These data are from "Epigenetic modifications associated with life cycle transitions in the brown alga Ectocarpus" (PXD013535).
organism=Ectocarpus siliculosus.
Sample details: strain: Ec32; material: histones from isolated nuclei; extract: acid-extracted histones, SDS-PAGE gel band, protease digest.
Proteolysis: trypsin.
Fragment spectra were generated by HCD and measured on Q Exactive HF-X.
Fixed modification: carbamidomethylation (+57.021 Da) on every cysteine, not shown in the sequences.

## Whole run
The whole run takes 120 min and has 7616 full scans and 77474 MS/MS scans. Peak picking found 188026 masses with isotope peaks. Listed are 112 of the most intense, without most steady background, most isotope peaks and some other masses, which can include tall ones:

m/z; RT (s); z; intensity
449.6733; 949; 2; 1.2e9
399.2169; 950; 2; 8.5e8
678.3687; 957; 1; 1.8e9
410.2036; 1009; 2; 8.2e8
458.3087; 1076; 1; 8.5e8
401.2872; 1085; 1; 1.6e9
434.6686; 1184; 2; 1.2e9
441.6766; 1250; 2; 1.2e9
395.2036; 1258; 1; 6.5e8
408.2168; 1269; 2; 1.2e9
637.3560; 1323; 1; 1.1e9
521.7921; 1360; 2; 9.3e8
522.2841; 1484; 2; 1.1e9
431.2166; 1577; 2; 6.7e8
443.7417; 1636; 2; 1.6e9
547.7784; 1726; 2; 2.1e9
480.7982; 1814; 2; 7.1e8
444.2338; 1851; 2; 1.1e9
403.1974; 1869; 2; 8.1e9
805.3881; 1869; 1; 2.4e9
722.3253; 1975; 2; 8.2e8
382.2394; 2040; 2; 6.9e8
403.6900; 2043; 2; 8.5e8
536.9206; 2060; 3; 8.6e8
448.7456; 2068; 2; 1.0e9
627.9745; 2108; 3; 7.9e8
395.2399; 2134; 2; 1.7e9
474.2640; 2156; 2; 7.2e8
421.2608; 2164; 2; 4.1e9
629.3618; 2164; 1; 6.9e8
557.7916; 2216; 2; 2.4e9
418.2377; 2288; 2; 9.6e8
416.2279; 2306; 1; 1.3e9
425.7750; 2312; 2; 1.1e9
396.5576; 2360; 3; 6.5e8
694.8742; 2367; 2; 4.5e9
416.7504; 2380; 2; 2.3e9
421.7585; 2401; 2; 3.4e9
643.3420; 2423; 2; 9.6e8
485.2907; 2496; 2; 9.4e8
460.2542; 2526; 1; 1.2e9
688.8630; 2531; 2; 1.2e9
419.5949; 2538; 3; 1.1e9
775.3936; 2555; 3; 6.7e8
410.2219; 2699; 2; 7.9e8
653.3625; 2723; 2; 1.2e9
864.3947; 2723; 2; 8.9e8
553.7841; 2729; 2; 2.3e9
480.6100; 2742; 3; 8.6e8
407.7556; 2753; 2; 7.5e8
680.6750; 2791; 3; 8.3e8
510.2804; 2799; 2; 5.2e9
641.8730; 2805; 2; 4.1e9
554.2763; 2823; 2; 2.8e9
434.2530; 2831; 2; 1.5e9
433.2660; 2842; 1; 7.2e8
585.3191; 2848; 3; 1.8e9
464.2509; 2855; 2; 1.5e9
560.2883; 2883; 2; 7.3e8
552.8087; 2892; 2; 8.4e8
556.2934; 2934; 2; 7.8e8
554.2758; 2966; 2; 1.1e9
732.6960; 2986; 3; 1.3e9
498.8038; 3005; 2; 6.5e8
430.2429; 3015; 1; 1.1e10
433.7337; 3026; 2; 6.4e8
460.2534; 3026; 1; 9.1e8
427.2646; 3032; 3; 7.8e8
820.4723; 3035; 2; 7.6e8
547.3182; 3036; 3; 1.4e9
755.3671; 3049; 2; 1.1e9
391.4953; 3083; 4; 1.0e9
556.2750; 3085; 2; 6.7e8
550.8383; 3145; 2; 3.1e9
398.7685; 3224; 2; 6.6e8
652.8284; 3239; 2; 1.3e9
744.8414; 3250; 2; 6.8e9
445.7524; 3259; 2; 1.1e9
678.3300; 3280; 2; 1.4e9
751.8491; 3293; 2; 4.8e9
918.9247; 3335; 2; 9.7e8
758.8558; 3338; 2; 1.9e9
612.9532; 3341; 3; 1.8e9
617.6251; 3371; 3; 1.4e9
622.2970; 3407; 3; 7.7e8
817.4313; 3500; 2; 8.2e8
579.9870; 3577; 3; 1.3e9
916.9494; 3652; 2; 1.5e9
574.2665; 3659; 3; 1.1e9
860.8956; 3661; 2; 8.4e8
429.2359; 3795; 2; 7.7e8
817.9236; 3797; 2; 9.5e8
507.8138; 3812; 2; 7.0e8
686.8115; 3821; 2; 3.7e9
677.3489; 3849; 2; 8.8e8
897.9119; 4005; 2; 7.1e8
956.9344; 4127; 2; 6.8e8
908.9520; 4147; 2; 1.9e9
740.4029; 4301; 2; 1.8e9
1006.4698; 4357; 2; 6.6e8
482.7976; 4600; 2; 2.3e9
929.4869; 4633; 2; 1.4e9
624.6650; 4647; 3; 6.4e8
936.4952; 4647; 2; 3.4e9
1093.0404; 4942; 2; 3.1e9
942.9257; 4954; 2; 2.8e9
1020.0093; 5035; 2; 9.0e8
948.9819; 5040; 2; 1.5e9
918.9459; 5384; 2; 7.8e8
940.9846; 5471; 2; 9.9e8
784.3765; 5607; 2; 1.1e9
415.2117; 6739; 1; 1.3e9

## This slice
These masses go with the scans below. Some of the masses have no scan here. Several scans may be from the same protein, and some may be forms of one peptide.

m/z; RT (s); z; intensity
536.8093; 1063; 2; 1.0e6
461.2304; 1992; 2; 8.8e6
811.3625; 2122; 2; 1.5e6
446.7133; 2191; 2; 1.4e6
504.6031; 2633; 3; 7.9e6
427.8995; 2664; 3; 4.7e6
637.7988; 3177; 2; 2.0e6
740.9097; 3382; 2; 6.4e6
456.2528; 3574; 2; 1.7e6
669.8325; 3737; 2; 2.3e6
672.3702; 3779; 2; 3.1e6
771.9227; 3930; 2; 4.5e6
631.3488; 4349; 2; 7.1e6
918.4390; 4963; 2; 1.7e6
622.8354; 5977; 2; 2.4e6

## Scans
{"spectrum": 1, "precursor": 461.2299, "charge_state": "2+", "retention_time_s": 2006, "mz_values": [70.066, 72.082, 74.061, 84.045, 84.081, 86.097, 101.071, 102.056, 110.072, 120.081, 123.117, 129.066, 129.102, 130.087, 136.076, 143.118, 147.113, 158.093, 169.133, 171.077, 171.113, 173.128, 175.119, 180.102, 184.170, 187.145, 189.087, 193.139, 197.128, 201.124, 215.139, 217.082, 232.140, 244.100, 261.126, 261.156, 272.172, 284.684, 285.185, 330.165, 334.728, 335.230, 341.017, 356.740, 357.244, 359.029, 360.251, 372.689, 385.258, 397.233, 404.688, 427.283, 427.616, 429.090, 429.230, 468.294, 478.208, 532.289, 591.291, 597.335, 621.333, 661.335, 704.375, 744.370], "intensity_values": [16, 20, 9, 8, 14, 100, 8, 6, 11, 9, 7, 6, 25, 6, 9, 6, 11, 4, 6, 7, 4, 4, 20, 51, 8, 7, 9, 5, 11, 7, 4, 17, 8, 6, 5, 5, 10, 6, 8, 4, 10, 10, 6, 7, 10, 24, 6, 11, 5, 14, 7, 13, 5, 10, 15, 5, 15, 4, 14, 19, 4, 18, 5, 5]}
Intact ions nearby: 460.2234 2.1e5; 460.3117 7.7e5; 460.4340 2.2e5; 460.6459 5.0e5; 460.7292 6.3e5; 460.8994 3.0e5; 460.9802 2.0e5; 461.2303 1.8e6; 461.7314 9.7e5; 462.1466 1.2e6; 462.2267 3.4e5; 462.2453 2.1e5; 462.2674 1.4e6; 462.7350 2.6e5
Best hit: LM(ox)EM(ox)LPR
Probability: 95%
Peak assignments: 175.119 -> y1 | 272.172 -> y2 | 385.258 -> y3 | 532.289 -> y4 | 661.335 -> y5 | 404.688 -> y6++ | 261.126 -> b2 | 158.093 -> y1-NH3 | 468.294 -> y4-CH4SO | 597.335 -> y5-CH4SO | 744.370 -> y6-CH4SO | 372.689 -> y6-CH4SO++ | 197.128 -> b2-CH4SO | 429.230 -> p-CH4SO++ | 70.066 -> immonium P | 84.045 -> immonium E-H2O | 86.097 -> immonium L/I | 102.056 -> immonium E
Probable co-eluting peptide: TDILGCGGK [z=2] - 147.113 -> y1 | 217.082 -> b2 | 261.156 -> y3 | 330.165 -> b3 | 478.208 -> y5 | 591.291 -> y6 | 704.375 -> y7

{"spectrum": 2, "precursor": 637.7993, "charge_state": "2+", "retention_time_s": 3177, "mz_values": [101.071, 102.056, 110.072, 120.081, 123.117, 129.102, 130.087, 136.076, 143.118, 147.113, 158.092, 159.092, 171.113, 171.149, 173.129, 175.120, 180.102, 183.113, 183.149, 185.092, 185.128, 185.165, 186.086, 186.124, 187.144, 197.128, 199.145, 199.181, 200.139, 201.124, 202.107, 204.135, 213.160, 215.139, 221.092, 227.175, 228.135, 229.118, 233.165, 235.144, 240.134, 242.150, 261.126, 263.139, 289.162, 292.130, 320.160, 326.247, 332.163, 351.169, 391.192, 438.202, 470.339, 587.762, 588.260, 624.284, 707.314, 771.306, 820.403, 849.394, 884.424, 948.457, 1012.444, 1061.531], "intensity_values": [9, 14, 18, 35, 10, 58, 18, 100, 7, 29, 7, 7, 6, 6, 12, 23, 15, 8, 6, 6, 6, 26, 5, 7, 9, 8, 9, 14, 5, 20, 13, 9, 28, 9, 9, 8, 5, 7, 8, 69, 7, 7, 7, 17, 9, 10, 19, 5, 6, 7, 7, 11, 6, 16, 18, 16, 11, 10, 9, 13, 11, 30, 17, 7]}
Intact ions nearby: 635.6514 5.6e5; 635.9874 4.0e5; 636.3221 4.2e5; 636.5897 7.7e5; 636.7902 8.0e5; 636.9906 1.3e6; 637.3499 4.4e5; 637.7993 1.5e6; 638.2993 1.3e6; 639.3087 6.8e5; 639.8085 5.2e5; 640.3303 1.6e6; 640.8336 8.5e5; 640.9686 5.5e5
Best hit: VYGALM(ox)WSM(ox)GK
Probability: 99%
Peak assignments: 147.113 -> y1 | 204.135 -> y2 | 351.169 -> y3 | 438.202 -> y4 | 624.284 -> y5 | 771.306 -> y6 | 1012.444 -> y9 | 588.260 -> y10++ | 263.139 -> b2 | 320.160 -> b3 | 391.192 -> b4 | 129.102 -> y1-H2O | 130.087 -> y1-NH3 | 186.124 -> y2-H2O | 707.314 -> y6-CH4SO | 820.403 -> y7-CH4SO | 948.457 -> y9-CH4SO | 235.144 -> a2 | 242.150 -> internal GAL | 292.130 -> internal YGA | 332.163 -> internal ALM(ox) | 136.076 -> immonium Y | 159.092 -> immonium W

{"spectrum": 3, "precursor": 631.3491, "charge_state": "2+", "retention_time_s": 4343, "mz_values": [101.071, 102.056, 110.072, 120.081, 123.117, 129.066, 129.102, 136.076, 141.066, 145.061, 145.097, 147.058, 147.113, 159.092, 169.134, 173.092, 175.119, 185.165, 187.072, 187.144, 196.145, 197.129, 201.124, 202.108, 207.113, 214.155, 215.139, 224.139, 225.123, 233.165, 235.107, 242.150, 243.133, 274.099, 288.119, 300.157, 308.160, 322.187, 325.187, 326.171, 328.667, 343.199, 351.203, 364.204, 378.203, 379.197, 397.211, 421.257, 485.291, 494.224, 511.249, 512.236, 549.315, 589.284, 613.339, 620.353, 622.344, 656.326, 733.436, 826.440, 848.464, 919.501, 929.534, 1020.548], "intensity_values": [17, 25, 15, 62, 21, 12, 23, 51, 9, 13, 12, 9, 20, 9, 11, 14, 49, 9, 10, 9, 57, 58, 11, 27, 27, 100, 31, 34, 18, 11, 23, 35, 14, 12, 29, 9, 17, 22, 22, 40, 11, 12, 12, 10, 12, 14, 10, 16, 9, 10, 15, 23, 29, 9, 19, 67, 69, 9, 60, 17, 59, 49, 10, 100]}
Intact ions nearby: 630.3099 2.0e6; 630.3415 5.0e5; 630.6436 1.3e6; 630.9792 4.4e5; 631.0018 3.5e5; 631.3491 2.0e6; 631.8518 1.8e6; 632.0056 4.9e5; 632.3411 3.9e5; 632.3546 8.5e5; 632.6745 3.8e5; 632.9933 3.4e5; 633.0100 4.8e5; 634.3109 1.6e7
Best hit: QLTADLAQVFR
Probability: 99%
Peak assignments: 175.119 -> y1 | 322.187 -> y2 | 421.257 -> y3 | 549.315 -> y4 | 620.353 -> y5 | 733.436 -> y6 | 848.464 -> y7 | 919.501 -> y8 | 1020.548 -> y9 | 242.150 -> b2 | 343.199 -> b3 | 224.139 -> b2-H2O | 225.123 -> b2-NH3 | 325.187 -> b3-H2O | 326.171 -> b3-NH3 | 397.211 -> b4-NH3 | 511.249 -> b5-H2O | 512.236 -> b5-NH3 | 101.071 -> a1 | 214.155 -> a2 | 622.344 -> p-H2O++ | 145.097 -> internal TA-CO | 173.092 -> internal TA | 187.072 -> internal AD | 187.144 -> internal LT-CO | 197.129 -> internal LT-H2O | 215.139 -> internal LT | 288.119 -> internal TAD | 300.157 -> internal ADL | 120.081 -> immonium F

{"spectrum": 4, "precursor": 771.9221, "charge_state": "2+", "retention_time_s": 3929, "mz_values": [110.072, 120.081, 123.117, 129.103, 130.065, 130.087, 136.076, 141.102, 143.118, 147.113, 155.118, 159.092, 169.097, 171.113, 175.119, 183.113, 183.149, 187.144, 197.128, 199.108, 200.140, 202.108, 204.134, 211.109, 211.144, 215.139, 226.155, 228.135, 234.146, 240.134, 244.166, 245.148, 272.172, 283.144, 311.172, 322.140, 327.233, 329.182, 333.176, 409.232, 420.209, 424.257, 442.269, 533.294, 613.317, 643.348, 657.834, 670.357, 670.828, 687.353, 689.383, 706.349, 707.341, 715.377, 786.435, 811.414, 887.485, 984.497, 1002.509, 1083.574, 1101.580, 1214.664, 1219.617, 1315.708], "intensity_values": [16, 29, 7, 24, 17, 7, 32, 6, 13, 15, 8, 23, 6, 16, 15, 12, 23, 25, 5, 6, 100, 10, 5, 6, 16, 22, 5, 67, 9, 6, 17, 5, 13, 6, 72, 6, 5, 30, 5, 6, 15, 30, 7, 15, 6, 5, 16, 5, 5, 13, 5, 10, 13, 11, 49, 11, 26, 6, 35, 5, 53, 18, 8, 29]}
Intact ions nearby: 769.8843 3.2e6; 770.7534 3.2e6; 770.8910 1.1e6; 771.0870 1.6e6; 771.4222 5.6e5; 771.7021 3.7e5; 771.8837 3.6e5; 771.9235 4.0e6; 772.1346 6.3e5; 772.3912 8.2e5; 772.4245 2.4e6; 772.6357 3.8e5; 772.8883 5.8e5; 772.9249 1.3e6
Best hit: NITIVDTPGVLSGEK
Probability: 80%
Also possible: NITLVDTPGVLSGEK 15%
Peak assignments (best match): 147.113 -> y1 | 333.176 -> y3 | 420.209 -> y4 | 533.294 -> y5 | 689.383 -> y7 | 786.435 -> y8 | 887.485 -> y9 | 1002.509 -> y10 | 1101.580 -> y11 | 1214.664 -> y12 | 1315.708 -> y13 | 228.135 -> b2 | 329.182 -> b3 | 442.269 -> b4 | 129.103 -> y1-H2O | 130.087 -> y1-NH3 | 984.497 -> y10-H2O | 1083.574 -> y11-H2O | 211.109 -> b2-NH3 | 311.172 -> b3-H2O | 424.257 -> b4-H2O | 200.140 -> a2 | 171.113 -> internal TP-CO | 187.144 -> internal IT-CO | 197.128 -> internal IT-H2O | 199.108 -> internal TP | 215.139 -> internal IT

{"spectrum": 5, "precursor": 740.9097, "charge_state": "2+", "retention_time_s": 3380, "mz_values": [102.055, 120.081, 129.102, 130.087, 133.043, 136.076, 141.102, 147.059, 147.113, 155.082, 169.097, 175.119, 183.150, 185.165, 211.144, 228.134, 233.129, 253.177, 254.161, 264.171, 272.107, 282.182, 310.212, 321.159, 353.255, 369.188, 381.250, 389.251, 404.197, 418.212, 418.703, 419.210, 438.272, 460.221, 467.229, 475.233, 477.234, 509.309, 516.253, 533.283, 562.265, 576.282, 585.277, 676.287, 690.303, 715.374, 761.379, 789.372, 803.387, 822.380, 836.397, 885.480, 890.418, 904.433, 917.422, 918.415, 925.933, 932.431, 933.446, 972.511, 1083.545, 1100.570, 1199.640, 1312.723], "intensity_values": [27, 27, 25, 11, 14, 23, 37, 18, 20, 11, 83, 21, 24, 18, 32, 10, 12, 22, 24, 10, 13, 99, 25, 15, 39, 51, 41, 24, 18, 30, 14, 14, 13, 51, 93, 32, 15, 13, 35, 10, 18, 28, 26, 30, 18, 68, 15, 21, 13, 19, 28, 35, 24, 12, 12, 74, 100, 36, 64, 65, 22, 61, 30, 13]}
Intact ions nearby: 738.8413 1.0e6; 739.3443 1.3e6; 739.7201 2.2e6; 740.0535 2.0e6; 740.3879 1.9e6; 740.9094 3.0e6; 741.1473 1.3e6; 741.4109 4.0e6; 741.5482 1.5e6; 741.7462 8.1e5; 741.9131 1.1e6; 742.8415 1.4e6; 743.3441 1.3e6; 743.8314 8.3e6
Best hit: APLVQSGLPNDTLR
Probability: 99%
Peak assignments: 175.119 -> y1 | 389.251 -> y3 | 715.374 -> y6 | 885.480 -> y8 | 972.511 -> y9 | 1100.570 -> y10 | 1199.640 -> y11 | 1312.723 -> y12 | 169.097 -> b2 | 282.182 -> b3 | 381.250 -> b4 | 509.309 -> b5 | 1083.545 -> y10-NH3 | 264.171 -> b3-H2O | 141.102 -> a2 | 353.255 -> a4 | 310.212 -> internal PLV | 438.272 -> internal PLVQ

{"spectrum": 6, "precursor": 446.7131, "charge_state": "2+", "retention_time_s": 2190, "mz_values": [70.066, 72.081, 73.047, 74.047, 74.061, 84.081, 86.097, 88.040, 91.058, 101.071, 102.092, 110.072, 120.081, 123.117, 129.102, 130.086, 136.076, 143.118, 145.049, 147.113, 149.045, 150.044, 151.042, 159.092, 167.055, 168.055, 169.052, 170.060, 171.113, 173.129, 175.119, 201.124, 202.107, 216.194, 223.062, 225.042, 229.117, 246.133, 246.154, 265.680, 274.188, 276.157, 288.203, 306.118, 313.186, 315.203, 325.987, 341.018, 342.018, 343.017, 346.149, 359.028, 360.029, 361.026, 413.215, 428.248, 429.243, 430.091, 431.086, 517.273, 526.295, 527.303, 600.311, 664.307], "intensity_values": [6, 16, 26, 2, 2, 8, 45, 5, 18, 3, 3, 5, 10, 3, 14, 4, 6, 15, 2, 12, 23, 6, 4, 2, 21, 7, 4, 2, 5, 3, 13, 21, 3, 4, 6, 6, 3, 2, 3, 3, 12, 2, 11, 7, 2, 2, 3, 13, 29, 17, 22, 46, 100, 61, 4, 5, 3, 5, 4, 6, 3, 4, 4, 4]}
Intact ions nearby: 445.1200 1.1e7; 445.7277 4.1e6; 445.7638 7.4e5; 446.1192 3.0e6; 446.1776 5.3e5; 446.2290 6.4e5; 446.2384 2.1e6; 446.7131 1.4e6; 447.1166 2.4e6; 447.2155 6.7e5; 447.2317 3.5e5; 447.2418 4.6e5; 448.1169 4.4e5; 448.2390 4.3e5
Best hit: DLM(ox)NDLR
Probability: 40%
Also possible: anything else 60%
Peak assignments: 175.119 -> y1 | 288.203 -> y2 | 517.273 -> y4 | 664.307 -> y5 | 229.117 -> b2 | 600.311 -> y5-CH4SO | 88.040 -> a1 | 201.124 -> a2 | 86.097 -> immonium L/I

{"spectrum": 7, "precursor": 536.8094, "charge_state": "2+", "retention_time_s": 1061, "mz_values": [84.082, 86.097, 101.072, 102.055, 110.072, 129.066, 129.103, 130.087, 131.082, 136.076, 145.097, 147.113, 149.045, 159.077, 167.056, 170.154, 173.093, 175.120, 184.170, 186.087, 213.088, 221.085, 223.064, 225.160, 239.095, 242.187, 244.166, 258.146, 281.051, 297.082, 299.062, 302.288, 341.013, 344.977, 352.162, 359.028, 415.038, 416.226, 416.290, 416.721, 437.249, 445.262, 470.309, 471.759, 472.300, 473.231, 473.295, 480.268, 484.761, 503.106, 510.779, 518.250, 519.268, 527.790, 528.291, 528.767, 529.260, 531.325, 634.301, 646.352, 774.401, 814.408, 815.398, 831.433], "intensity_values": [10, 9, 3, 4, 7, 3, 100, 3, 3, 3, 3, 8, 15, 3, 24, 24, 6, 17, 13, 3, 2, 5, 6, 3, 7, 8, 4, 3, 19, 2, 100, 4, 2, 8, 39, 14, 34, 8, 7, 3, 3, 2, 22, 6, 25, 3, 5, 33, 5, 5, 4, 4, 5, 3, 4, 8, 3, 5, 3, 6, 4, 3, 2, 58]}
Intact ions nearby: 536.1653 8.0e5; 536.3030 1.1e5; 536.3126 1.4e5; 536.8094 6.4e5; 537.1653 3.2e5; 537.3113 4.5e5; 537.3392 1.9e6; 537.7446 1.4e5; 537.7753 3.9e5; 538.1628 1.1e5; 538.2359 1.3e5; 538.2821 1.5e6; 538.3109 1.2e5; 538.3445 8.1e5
Best hit: LKGQDDKIR
Probability: 99%
Peak assignments: 175.120 -> y1 | 531.325 -> y4 | 646.352 -> y5 | 831.433 -> y7 | 480.268 -> y8++ | 242.187 -> b2 | 814.408 -> y7-NH3 | 471.759 -> y8-NH3++ | 225.160 -> b2-NH3 | 528.291 -> p-NH3++ | 84.082 -> immonium K-NH3 | 86.097 -> immonium L/I | 101.072 -> immonium Q

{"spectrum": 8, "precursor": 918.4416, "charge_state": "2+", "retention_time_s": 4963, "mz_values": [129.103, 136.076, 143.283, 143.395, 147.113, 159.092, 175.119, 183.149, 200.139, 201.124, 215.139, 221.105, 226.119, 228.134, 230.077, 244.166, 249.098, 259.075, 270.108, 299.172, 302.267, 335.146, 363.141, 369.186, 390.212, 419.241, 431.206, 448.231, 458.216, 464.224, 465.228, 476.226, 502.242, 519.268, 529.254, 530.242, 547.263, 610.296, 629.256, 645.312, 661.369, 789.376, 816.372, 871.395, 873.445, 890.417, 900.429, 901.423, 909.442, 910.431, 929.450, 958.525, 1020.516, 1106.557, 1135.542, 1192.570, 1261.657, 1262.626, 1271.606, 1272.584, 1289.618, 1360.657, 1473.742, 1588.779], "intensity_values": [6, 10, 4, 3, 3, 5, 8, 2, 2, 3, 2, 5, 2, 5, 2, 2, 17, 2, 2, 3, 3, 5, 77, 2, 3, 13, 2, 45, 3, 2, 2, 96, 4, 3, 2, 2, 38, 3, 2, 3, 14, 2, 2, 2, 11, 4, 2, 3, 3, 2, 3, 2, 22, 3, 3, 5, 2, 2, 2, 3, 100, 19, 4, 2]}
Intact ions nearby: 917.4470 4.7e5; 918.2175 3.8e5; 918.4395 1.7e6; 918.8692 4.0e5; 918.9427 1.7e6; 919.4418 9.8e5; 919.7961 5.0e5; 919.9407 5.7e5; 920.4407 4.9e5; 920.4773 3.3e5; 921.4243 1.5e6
Best hit: (pyro)-QHNLAPGDFPDLEPFR
Probability: 99%
Peak assignments: 175.119 -> y1 | 419.241 -> y3 | 661.369 -> y5 | 873.445 -> y7 | 1020.516 -> y8 | 1135.542 -> y9 | 1192.570 -> y10 | 1289.618 -> y11 | 645.312 -> y11++ | 1360.657 -> y12 | 1473.742 -> y13 | 249.098 -> b2 | 363.141 -> b3 | 476.226 -> b4 | 547.263 -> b5 | 816.372 -> b8 | 1271.606 -> y11-H2O | 1272.584 -> y11-NH3 | 458.216 -> b4-H2O | 529.254 -> b5-H2O | 221.105 -> a2 | 335.146 -> a3 | 448.231 -> a4 | 519.268 -> a5 | 909.442 -> p-H2O++ | 200.139 -> internal NL-CO | 226.119 -> internal APG | 228.134 -> internal NL | 270.108 -> internal PGD | 299.172 -> internal NLA | 629.256 -> internal PGDFPD

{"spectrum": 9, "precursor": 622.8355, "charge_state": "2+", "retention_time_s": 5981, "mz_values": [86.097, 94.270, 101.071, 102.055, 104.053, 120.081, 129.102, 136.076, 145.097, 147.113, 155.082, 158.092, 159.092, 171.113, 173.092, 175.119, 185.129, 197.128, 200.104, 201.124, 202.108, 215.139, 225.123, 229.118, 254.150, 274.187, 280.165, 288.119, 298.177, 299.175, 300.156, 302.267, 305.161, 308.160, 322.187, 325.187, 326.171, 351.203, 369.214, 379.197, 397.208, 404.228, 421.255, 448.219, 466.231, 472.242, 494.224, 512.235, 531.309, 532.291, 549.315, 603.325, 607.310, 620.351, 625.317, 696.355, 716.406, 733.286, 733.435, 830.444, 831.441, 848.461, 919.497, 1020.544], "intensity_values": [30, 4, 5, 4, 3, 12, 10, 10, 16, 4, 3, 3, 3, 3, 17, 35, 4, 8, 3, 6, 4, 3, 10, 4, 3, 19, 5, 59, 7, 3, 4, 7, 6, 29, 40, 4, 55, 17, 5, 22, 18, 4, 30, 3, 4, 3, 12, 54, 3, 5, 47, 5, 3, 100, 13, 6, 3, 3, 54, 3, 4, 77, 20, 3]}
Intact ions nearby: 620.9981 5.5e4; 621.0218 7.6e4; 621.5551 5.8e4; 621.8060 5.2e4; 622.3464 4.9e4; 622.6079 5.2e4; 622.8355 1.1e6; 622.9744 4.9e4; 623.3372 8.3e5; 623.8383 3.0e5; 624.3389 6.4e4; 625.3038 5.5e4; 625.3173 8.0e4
Compared with scan 3, this peptide measures about 17.03 Da lighter. Recurring here: scan 3's y2, y3, y4, y5, y6, y7, y8 and y9. Shifted by that mass: that scan's b2 to 225.123, b3 to 326.171.
Best hit: (pyro)-QLTADLAQVFR
Probability: 99%
Peak assignments: 175.119 -> y1 | 322.187 -> y2 | 421.255 -> y3 | 549.315 -> y4 | 620.351 -> y5 | 733.435 -> y6 | 848.461 -> y7 | 919.497 -> y8 | 1020.544 -> y9 | 225.123 -> b2 | 326.171 -> b3 | 397.208 -> b4 | 512.235 -> b5 | 625.317 -> b6 | 696.355 -> b7 | 158.092 -> y1-NH3 | 305.161 -> y2-NH3 | 404.228 -> y3-NH3 | 532.291 -> y4-NH3 | 603.325 -> y5-NH3 | 716.406 -> y6-NH3 | 830.444 -> y7-H2O | 831.441 -> y7-NH3 | 308.160 -> b3-H2O | 379.197 -> b4-H2O | 494.224 -> b5-H2O | 607.310 -> b6-H2O | 197.128 -> a2 | 298.177 -> a3 | 369.214 -> a4 | 145.097 -> internal TA-CO | 155.082 -> internal TA-H2O | 173.092 -> internal TA | 185.129 -> internal LA | 200.104 -> internal AQ | 201.124 -> internal DL-CO | 215.139 -> internal LT | 229.118 -> internal DL | 288.119 -> internal TAD | 300.156 -> internal ADL | 86.097 -> immonium L/I | 101.071 -> immonium Q | 120.081 -> immonium F

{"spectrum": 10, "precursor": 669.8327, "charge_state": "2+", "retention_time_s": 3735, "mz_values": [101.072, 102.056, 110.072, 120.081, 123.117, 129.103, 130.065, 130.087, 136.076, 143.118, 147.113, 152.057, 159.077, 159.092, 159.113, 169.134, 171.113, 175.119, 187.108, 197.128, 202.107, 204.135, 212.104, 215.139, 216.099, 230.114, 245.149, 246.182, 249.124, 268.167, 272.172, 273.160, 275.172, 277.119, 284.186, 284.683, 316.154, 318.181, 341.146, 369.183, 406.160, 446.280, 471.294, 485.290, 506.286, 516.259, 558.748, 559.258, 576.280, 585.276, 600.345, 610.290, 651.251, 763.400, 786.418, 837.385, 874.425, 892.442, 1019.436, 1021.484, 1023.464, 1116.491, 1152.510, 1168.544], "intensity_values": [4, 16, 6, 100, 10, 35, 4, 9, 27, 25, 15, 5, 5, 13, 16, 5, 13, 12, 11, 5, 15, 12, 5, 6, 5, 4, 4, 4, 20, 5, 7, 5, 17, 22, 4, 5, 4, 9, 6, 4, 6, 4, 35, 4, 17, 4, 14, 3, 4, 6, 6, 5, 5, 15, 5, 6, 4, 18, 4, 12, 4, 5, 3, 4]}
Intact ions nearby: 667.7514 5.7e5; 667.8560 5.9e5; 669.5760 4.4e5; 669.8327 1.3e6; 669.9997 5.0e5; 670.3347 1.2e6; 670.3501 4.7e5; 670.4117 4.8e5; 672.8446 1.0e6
Best hit: GLFEEYEPVAGK
Probability: 99%
Peak assignments: 147.113 -> y1 | 204.135 -> y2 | 275.172 -> y3 | 471.294 -> y5 | 763.400 -> y7 | 892.442 -> y8 | 1021.484 -> y9 | 1168.544 -> y10 | 171.113 -> b2 | 318.181 -> b3 | 129.103 -> y1-H2O | 130.087 -> y1-NH3 | 187.108 -> y2-NH3 | 874.425 -> y8-H2O | 143.118 -> a2 | 169.134 -> internal PV-CO | 197.128 -> internal PV | 249.124 -> internal FE-CO | 268.167 -> internal PVA | 277.119 -> internal FE | 406.160 -> internal FEE | 102.056 -> immonium E | 120.081 -> immonium F | 136.076 -> immonium Y

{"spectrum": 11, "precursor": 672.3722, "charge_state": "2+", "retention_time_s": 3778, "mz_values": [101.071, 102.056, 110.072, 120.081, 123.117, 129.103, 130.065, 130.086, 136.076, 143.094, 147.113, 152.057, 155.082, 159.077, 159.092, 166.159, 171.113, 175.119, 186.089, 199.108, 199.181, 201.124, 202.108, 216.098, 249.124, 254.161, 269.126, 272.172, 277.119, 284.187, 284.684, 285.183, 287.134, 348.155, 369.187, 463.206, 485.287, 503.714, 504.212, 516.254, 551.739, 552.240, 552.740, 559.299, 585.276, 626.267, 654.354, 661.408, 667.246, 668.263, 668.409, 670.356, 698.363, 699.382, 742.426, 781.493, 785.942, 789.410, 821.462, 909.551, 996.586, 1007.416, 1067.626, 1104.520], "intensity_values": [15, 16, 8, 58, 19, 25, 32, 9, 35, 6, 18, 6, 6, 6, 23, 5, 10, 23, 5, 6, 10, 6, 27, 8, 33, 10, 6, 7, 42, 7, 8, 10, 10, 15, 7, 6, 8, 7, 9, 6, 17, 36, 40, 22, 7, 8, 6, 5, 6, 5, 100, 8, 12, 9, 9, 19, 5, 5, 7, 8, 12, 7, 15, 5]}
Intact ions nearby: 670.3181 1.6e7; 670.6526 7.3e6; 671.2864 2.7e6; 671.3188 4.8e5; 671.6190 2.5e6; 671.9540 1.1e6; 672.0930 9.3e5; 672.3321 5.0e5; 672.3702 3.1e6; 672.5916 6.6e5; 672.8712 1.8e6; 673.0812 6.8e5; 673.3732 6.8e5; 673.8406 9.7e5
Best hit: FEASQLPSPVLR
Probability: 99%
Peak assignments: 175.119 -> y1 | 668.409 -> y6 | 781.493 -> y7 | 909.551 -> y8 | 996.586 -> y9 | 1067.626 -> y10 | 277.119 -> b2 | 348.155 -> b3 | 249.124 -> a2 | 269.126 -> internal ASQ-H2O | 287.134 -> internal ASQ | 101.071 -> immonium Q | 102.056 -> immonium E | 120.081 -> immonium F

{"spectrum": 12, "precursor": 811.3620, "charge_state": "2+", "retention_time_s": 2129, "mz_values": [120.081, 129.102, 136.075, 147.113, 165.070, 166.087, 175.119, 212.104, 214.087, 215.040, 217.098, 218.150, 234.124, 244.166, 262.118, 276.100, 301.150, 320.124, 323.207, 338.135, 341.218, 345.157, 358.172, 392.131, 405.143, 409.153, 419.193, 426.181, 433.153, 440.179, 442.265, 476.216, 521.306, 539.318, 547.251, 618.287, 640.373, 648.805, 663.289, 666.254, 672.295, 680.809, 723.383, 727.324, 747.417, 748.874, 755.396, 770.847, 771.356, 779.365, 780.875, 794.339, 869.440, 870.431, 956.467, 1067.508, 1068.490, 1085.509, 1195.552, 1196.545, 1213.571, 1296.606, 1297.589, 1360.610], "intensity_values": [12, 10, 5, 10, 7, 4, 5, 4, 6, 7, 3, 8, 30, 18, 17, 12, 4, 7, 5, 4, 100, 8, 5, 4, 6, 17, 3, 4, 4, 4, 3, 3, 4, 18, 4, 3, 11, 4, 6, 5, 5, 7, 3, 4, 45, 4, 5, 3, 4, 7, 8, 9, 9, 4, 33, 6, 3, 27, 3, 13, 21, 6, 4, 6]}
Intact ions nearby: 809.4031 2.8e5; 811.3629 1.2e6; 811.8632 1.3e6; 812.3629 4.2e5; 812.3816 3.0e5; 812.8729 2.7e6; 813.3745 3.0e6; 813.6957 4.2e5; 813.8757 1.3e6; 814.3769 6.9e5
Best hit: NFM(ox)QESNDTPTPPK
Probability: 99%
Peak assignments: 147.113 -> y1 | 244.166 -> y2 | 341.218 -> y3 | 442.265 -> y4 | 539.318 -> y5 | 640.373 -> y6 | 755.396 -> y7 | 869.440 -> y8 | 956.467 -> y9 | 1085.509 -> y10 | 1213.571 -> y11 | 1360.610 -> y12 | 680.809 -> y12++ | 262.118 -> b2 | 409.153 -> b3 | 666.254 -> b5 | 129.102 -> y1-H2O | 323.207 -> y3-H2O | 521.306 -> y5-H2O | 1067.508 -> y10-H2O | 1068.490 -> y10-NH3 | 1195.552 -> y11-H2O | 1196.545 -> y11-NH3 | 1296.606 -> y12-CH4SO | 648.805 -> y12-CH4SO++ | 672.295 -> y12-NH3++ | 345.157 -> b3-CH4SO | 392.131 -> b3-NH3 | 234.124 -> a2 | 779.365 -> p-CH4SO++ | 276.100 -> internal M(ox)Q | 405.143 -> internal M(ox)QE | 120.081 -> immonium F

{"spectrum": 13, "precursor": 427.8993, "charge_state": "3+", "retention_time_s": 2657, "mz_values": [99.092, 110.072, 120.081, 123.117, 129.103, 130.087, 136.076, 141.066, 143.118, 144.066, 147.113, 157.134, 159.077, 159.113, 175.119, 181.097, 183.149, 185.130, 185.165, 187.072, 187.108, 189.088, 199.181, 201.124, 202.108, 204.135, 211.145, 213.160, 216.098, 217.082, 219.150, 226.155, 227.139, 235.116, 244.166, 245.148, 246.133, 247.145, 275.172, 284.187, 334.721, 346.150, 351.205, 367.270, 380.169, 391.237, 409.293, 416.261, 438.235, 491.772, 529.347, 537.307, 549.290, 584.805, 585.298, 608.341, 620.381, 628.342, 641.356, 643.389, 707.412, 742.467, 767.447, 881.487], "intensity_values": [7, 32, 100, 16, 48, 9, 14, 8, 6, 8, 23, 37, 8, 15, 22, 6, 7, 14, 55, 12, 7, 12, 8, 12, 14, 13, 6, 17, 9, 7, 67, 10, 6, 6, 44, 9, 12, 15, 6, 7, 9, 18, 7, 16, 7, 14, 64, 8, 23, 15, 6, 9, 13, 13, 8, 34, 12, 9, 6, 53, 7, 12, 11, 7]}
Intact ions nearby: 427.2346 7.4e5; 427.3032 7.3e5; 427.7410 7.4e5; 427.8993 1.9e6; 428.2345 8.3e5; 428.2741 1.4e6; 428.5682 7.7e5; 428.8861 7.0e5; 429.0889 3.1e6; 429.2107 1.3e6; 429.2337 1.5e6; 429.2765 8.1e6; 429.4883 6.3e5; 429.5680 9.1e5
Best hit: LADTNFTKFPK
Probability: 99%
Peak assignments: 147.113 -> y1 | 244.166 -> y2 | 391.237 -> y3 | 620.381 -> y5 | 767.447 -> y6 | 881.487 -> y7 | 491.772 -> y8++ | 549.290 -> y9++ | 584.805 -> y10++ | 185.130 -> b2 | 129.103 -> y1-H2O | 130.087 -> y1-NH3 | 226.155 -> y2-H2O | 227.139 -> y2-NH3 | 157.134 -> a2 | 120.081 -> immonium F

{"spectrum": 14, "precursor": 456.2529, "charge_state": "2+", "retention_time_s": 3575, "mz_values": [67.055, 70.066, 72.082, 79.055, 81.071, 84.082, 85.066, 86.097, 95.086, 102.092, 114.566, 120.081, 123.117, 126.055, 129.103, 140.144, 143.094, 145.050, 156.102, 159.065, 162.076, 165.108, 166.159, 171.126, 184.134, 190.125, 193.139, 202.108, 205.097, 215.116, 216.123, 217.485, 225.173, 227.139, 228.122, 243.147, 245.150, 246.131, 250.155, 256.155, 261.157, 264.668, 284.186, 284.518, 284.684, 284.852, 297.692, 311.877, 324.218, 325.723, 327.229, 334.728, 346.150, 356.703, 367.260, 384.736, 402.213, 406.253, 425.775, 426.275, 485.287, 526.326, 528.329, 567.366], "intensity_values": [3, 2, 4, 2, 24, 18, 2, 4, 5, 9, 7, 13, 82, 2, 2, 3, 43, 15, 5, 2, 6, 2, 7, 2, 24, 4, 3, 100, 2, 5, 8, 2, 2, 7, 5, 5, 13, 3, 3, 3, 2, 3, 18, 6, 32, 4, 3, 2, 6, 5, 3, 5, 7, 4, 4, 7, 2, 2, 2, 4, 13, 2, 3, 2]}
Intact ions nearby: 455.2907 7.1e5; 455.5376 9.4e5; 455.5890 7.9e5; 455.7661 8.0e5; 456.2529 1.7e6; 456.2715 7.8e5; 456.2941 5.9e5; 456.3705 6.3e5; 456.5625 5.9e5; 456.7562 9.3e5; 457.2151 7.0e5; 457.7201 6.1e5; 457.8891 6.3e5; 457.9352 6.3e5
Best hit: FGVSFLNK
Probability: 85%
Also possible: anything else 15%
Peak assignments: 261.157 -> y2 | 205.097 -> b2 | 129.103 -> y1-H2O | 243.147 -> y2-H2O | 72.082 -> immonium V | 84.082 -> immonium K-NH3 | 86.097 -> immonium L/I | 120.081 -> immonium F

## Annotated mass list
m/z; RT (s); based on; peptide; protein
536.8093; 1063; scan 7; LKGQDDKIR; RME1
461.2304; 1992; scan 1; LM(ox)EM(ox)LPR; RME1
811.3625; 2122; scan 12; NFM(ox)QESNDTPTPPK; RME1
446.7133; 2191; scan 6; DLM(ox)NDLR (only a guess); RME1, if the peptide is right
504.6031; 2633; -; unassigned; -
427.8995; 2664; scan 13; LADTNFTKFPK; RME1
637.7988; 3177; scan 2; VYGALM(ox)WSM(ox)GK; RME1
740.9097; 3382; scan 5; APLVQSGLPNDTLR; RME1
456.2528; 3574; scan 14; FGVSFLNK; RME1
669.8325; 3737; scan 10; GLFEEYEPVAGK; RME1
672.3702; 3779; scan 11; FEASQLPSPVLR; RME1
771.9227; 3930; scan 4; NITIVDTPGVLSGEK (I or L uncertain); RME1
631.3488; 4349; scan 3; QLTADLAQVFR; RME1
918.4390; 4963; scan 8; (pyro)-QHNLAPGDFPDLEPFR; RME1
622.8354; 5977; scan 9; (pyro)-QLTADLAQVFR; RME1

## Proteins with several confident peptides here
- Scans 1, 2, 3, 4, 5, 7, 8, 9, 10, 11, 12, 13 and 14: 12 peptides of RME1, RME-1/EHD family ATPase with a C-terminal EH domain (RME1, D7G401). These scans cover residues 120-154, 199-207, 224-234, 322-332, 337-352, 355-365, 385-391, 404-417, 502-513 and 521-534 of its 587 residues. Scan 6 may belong here too.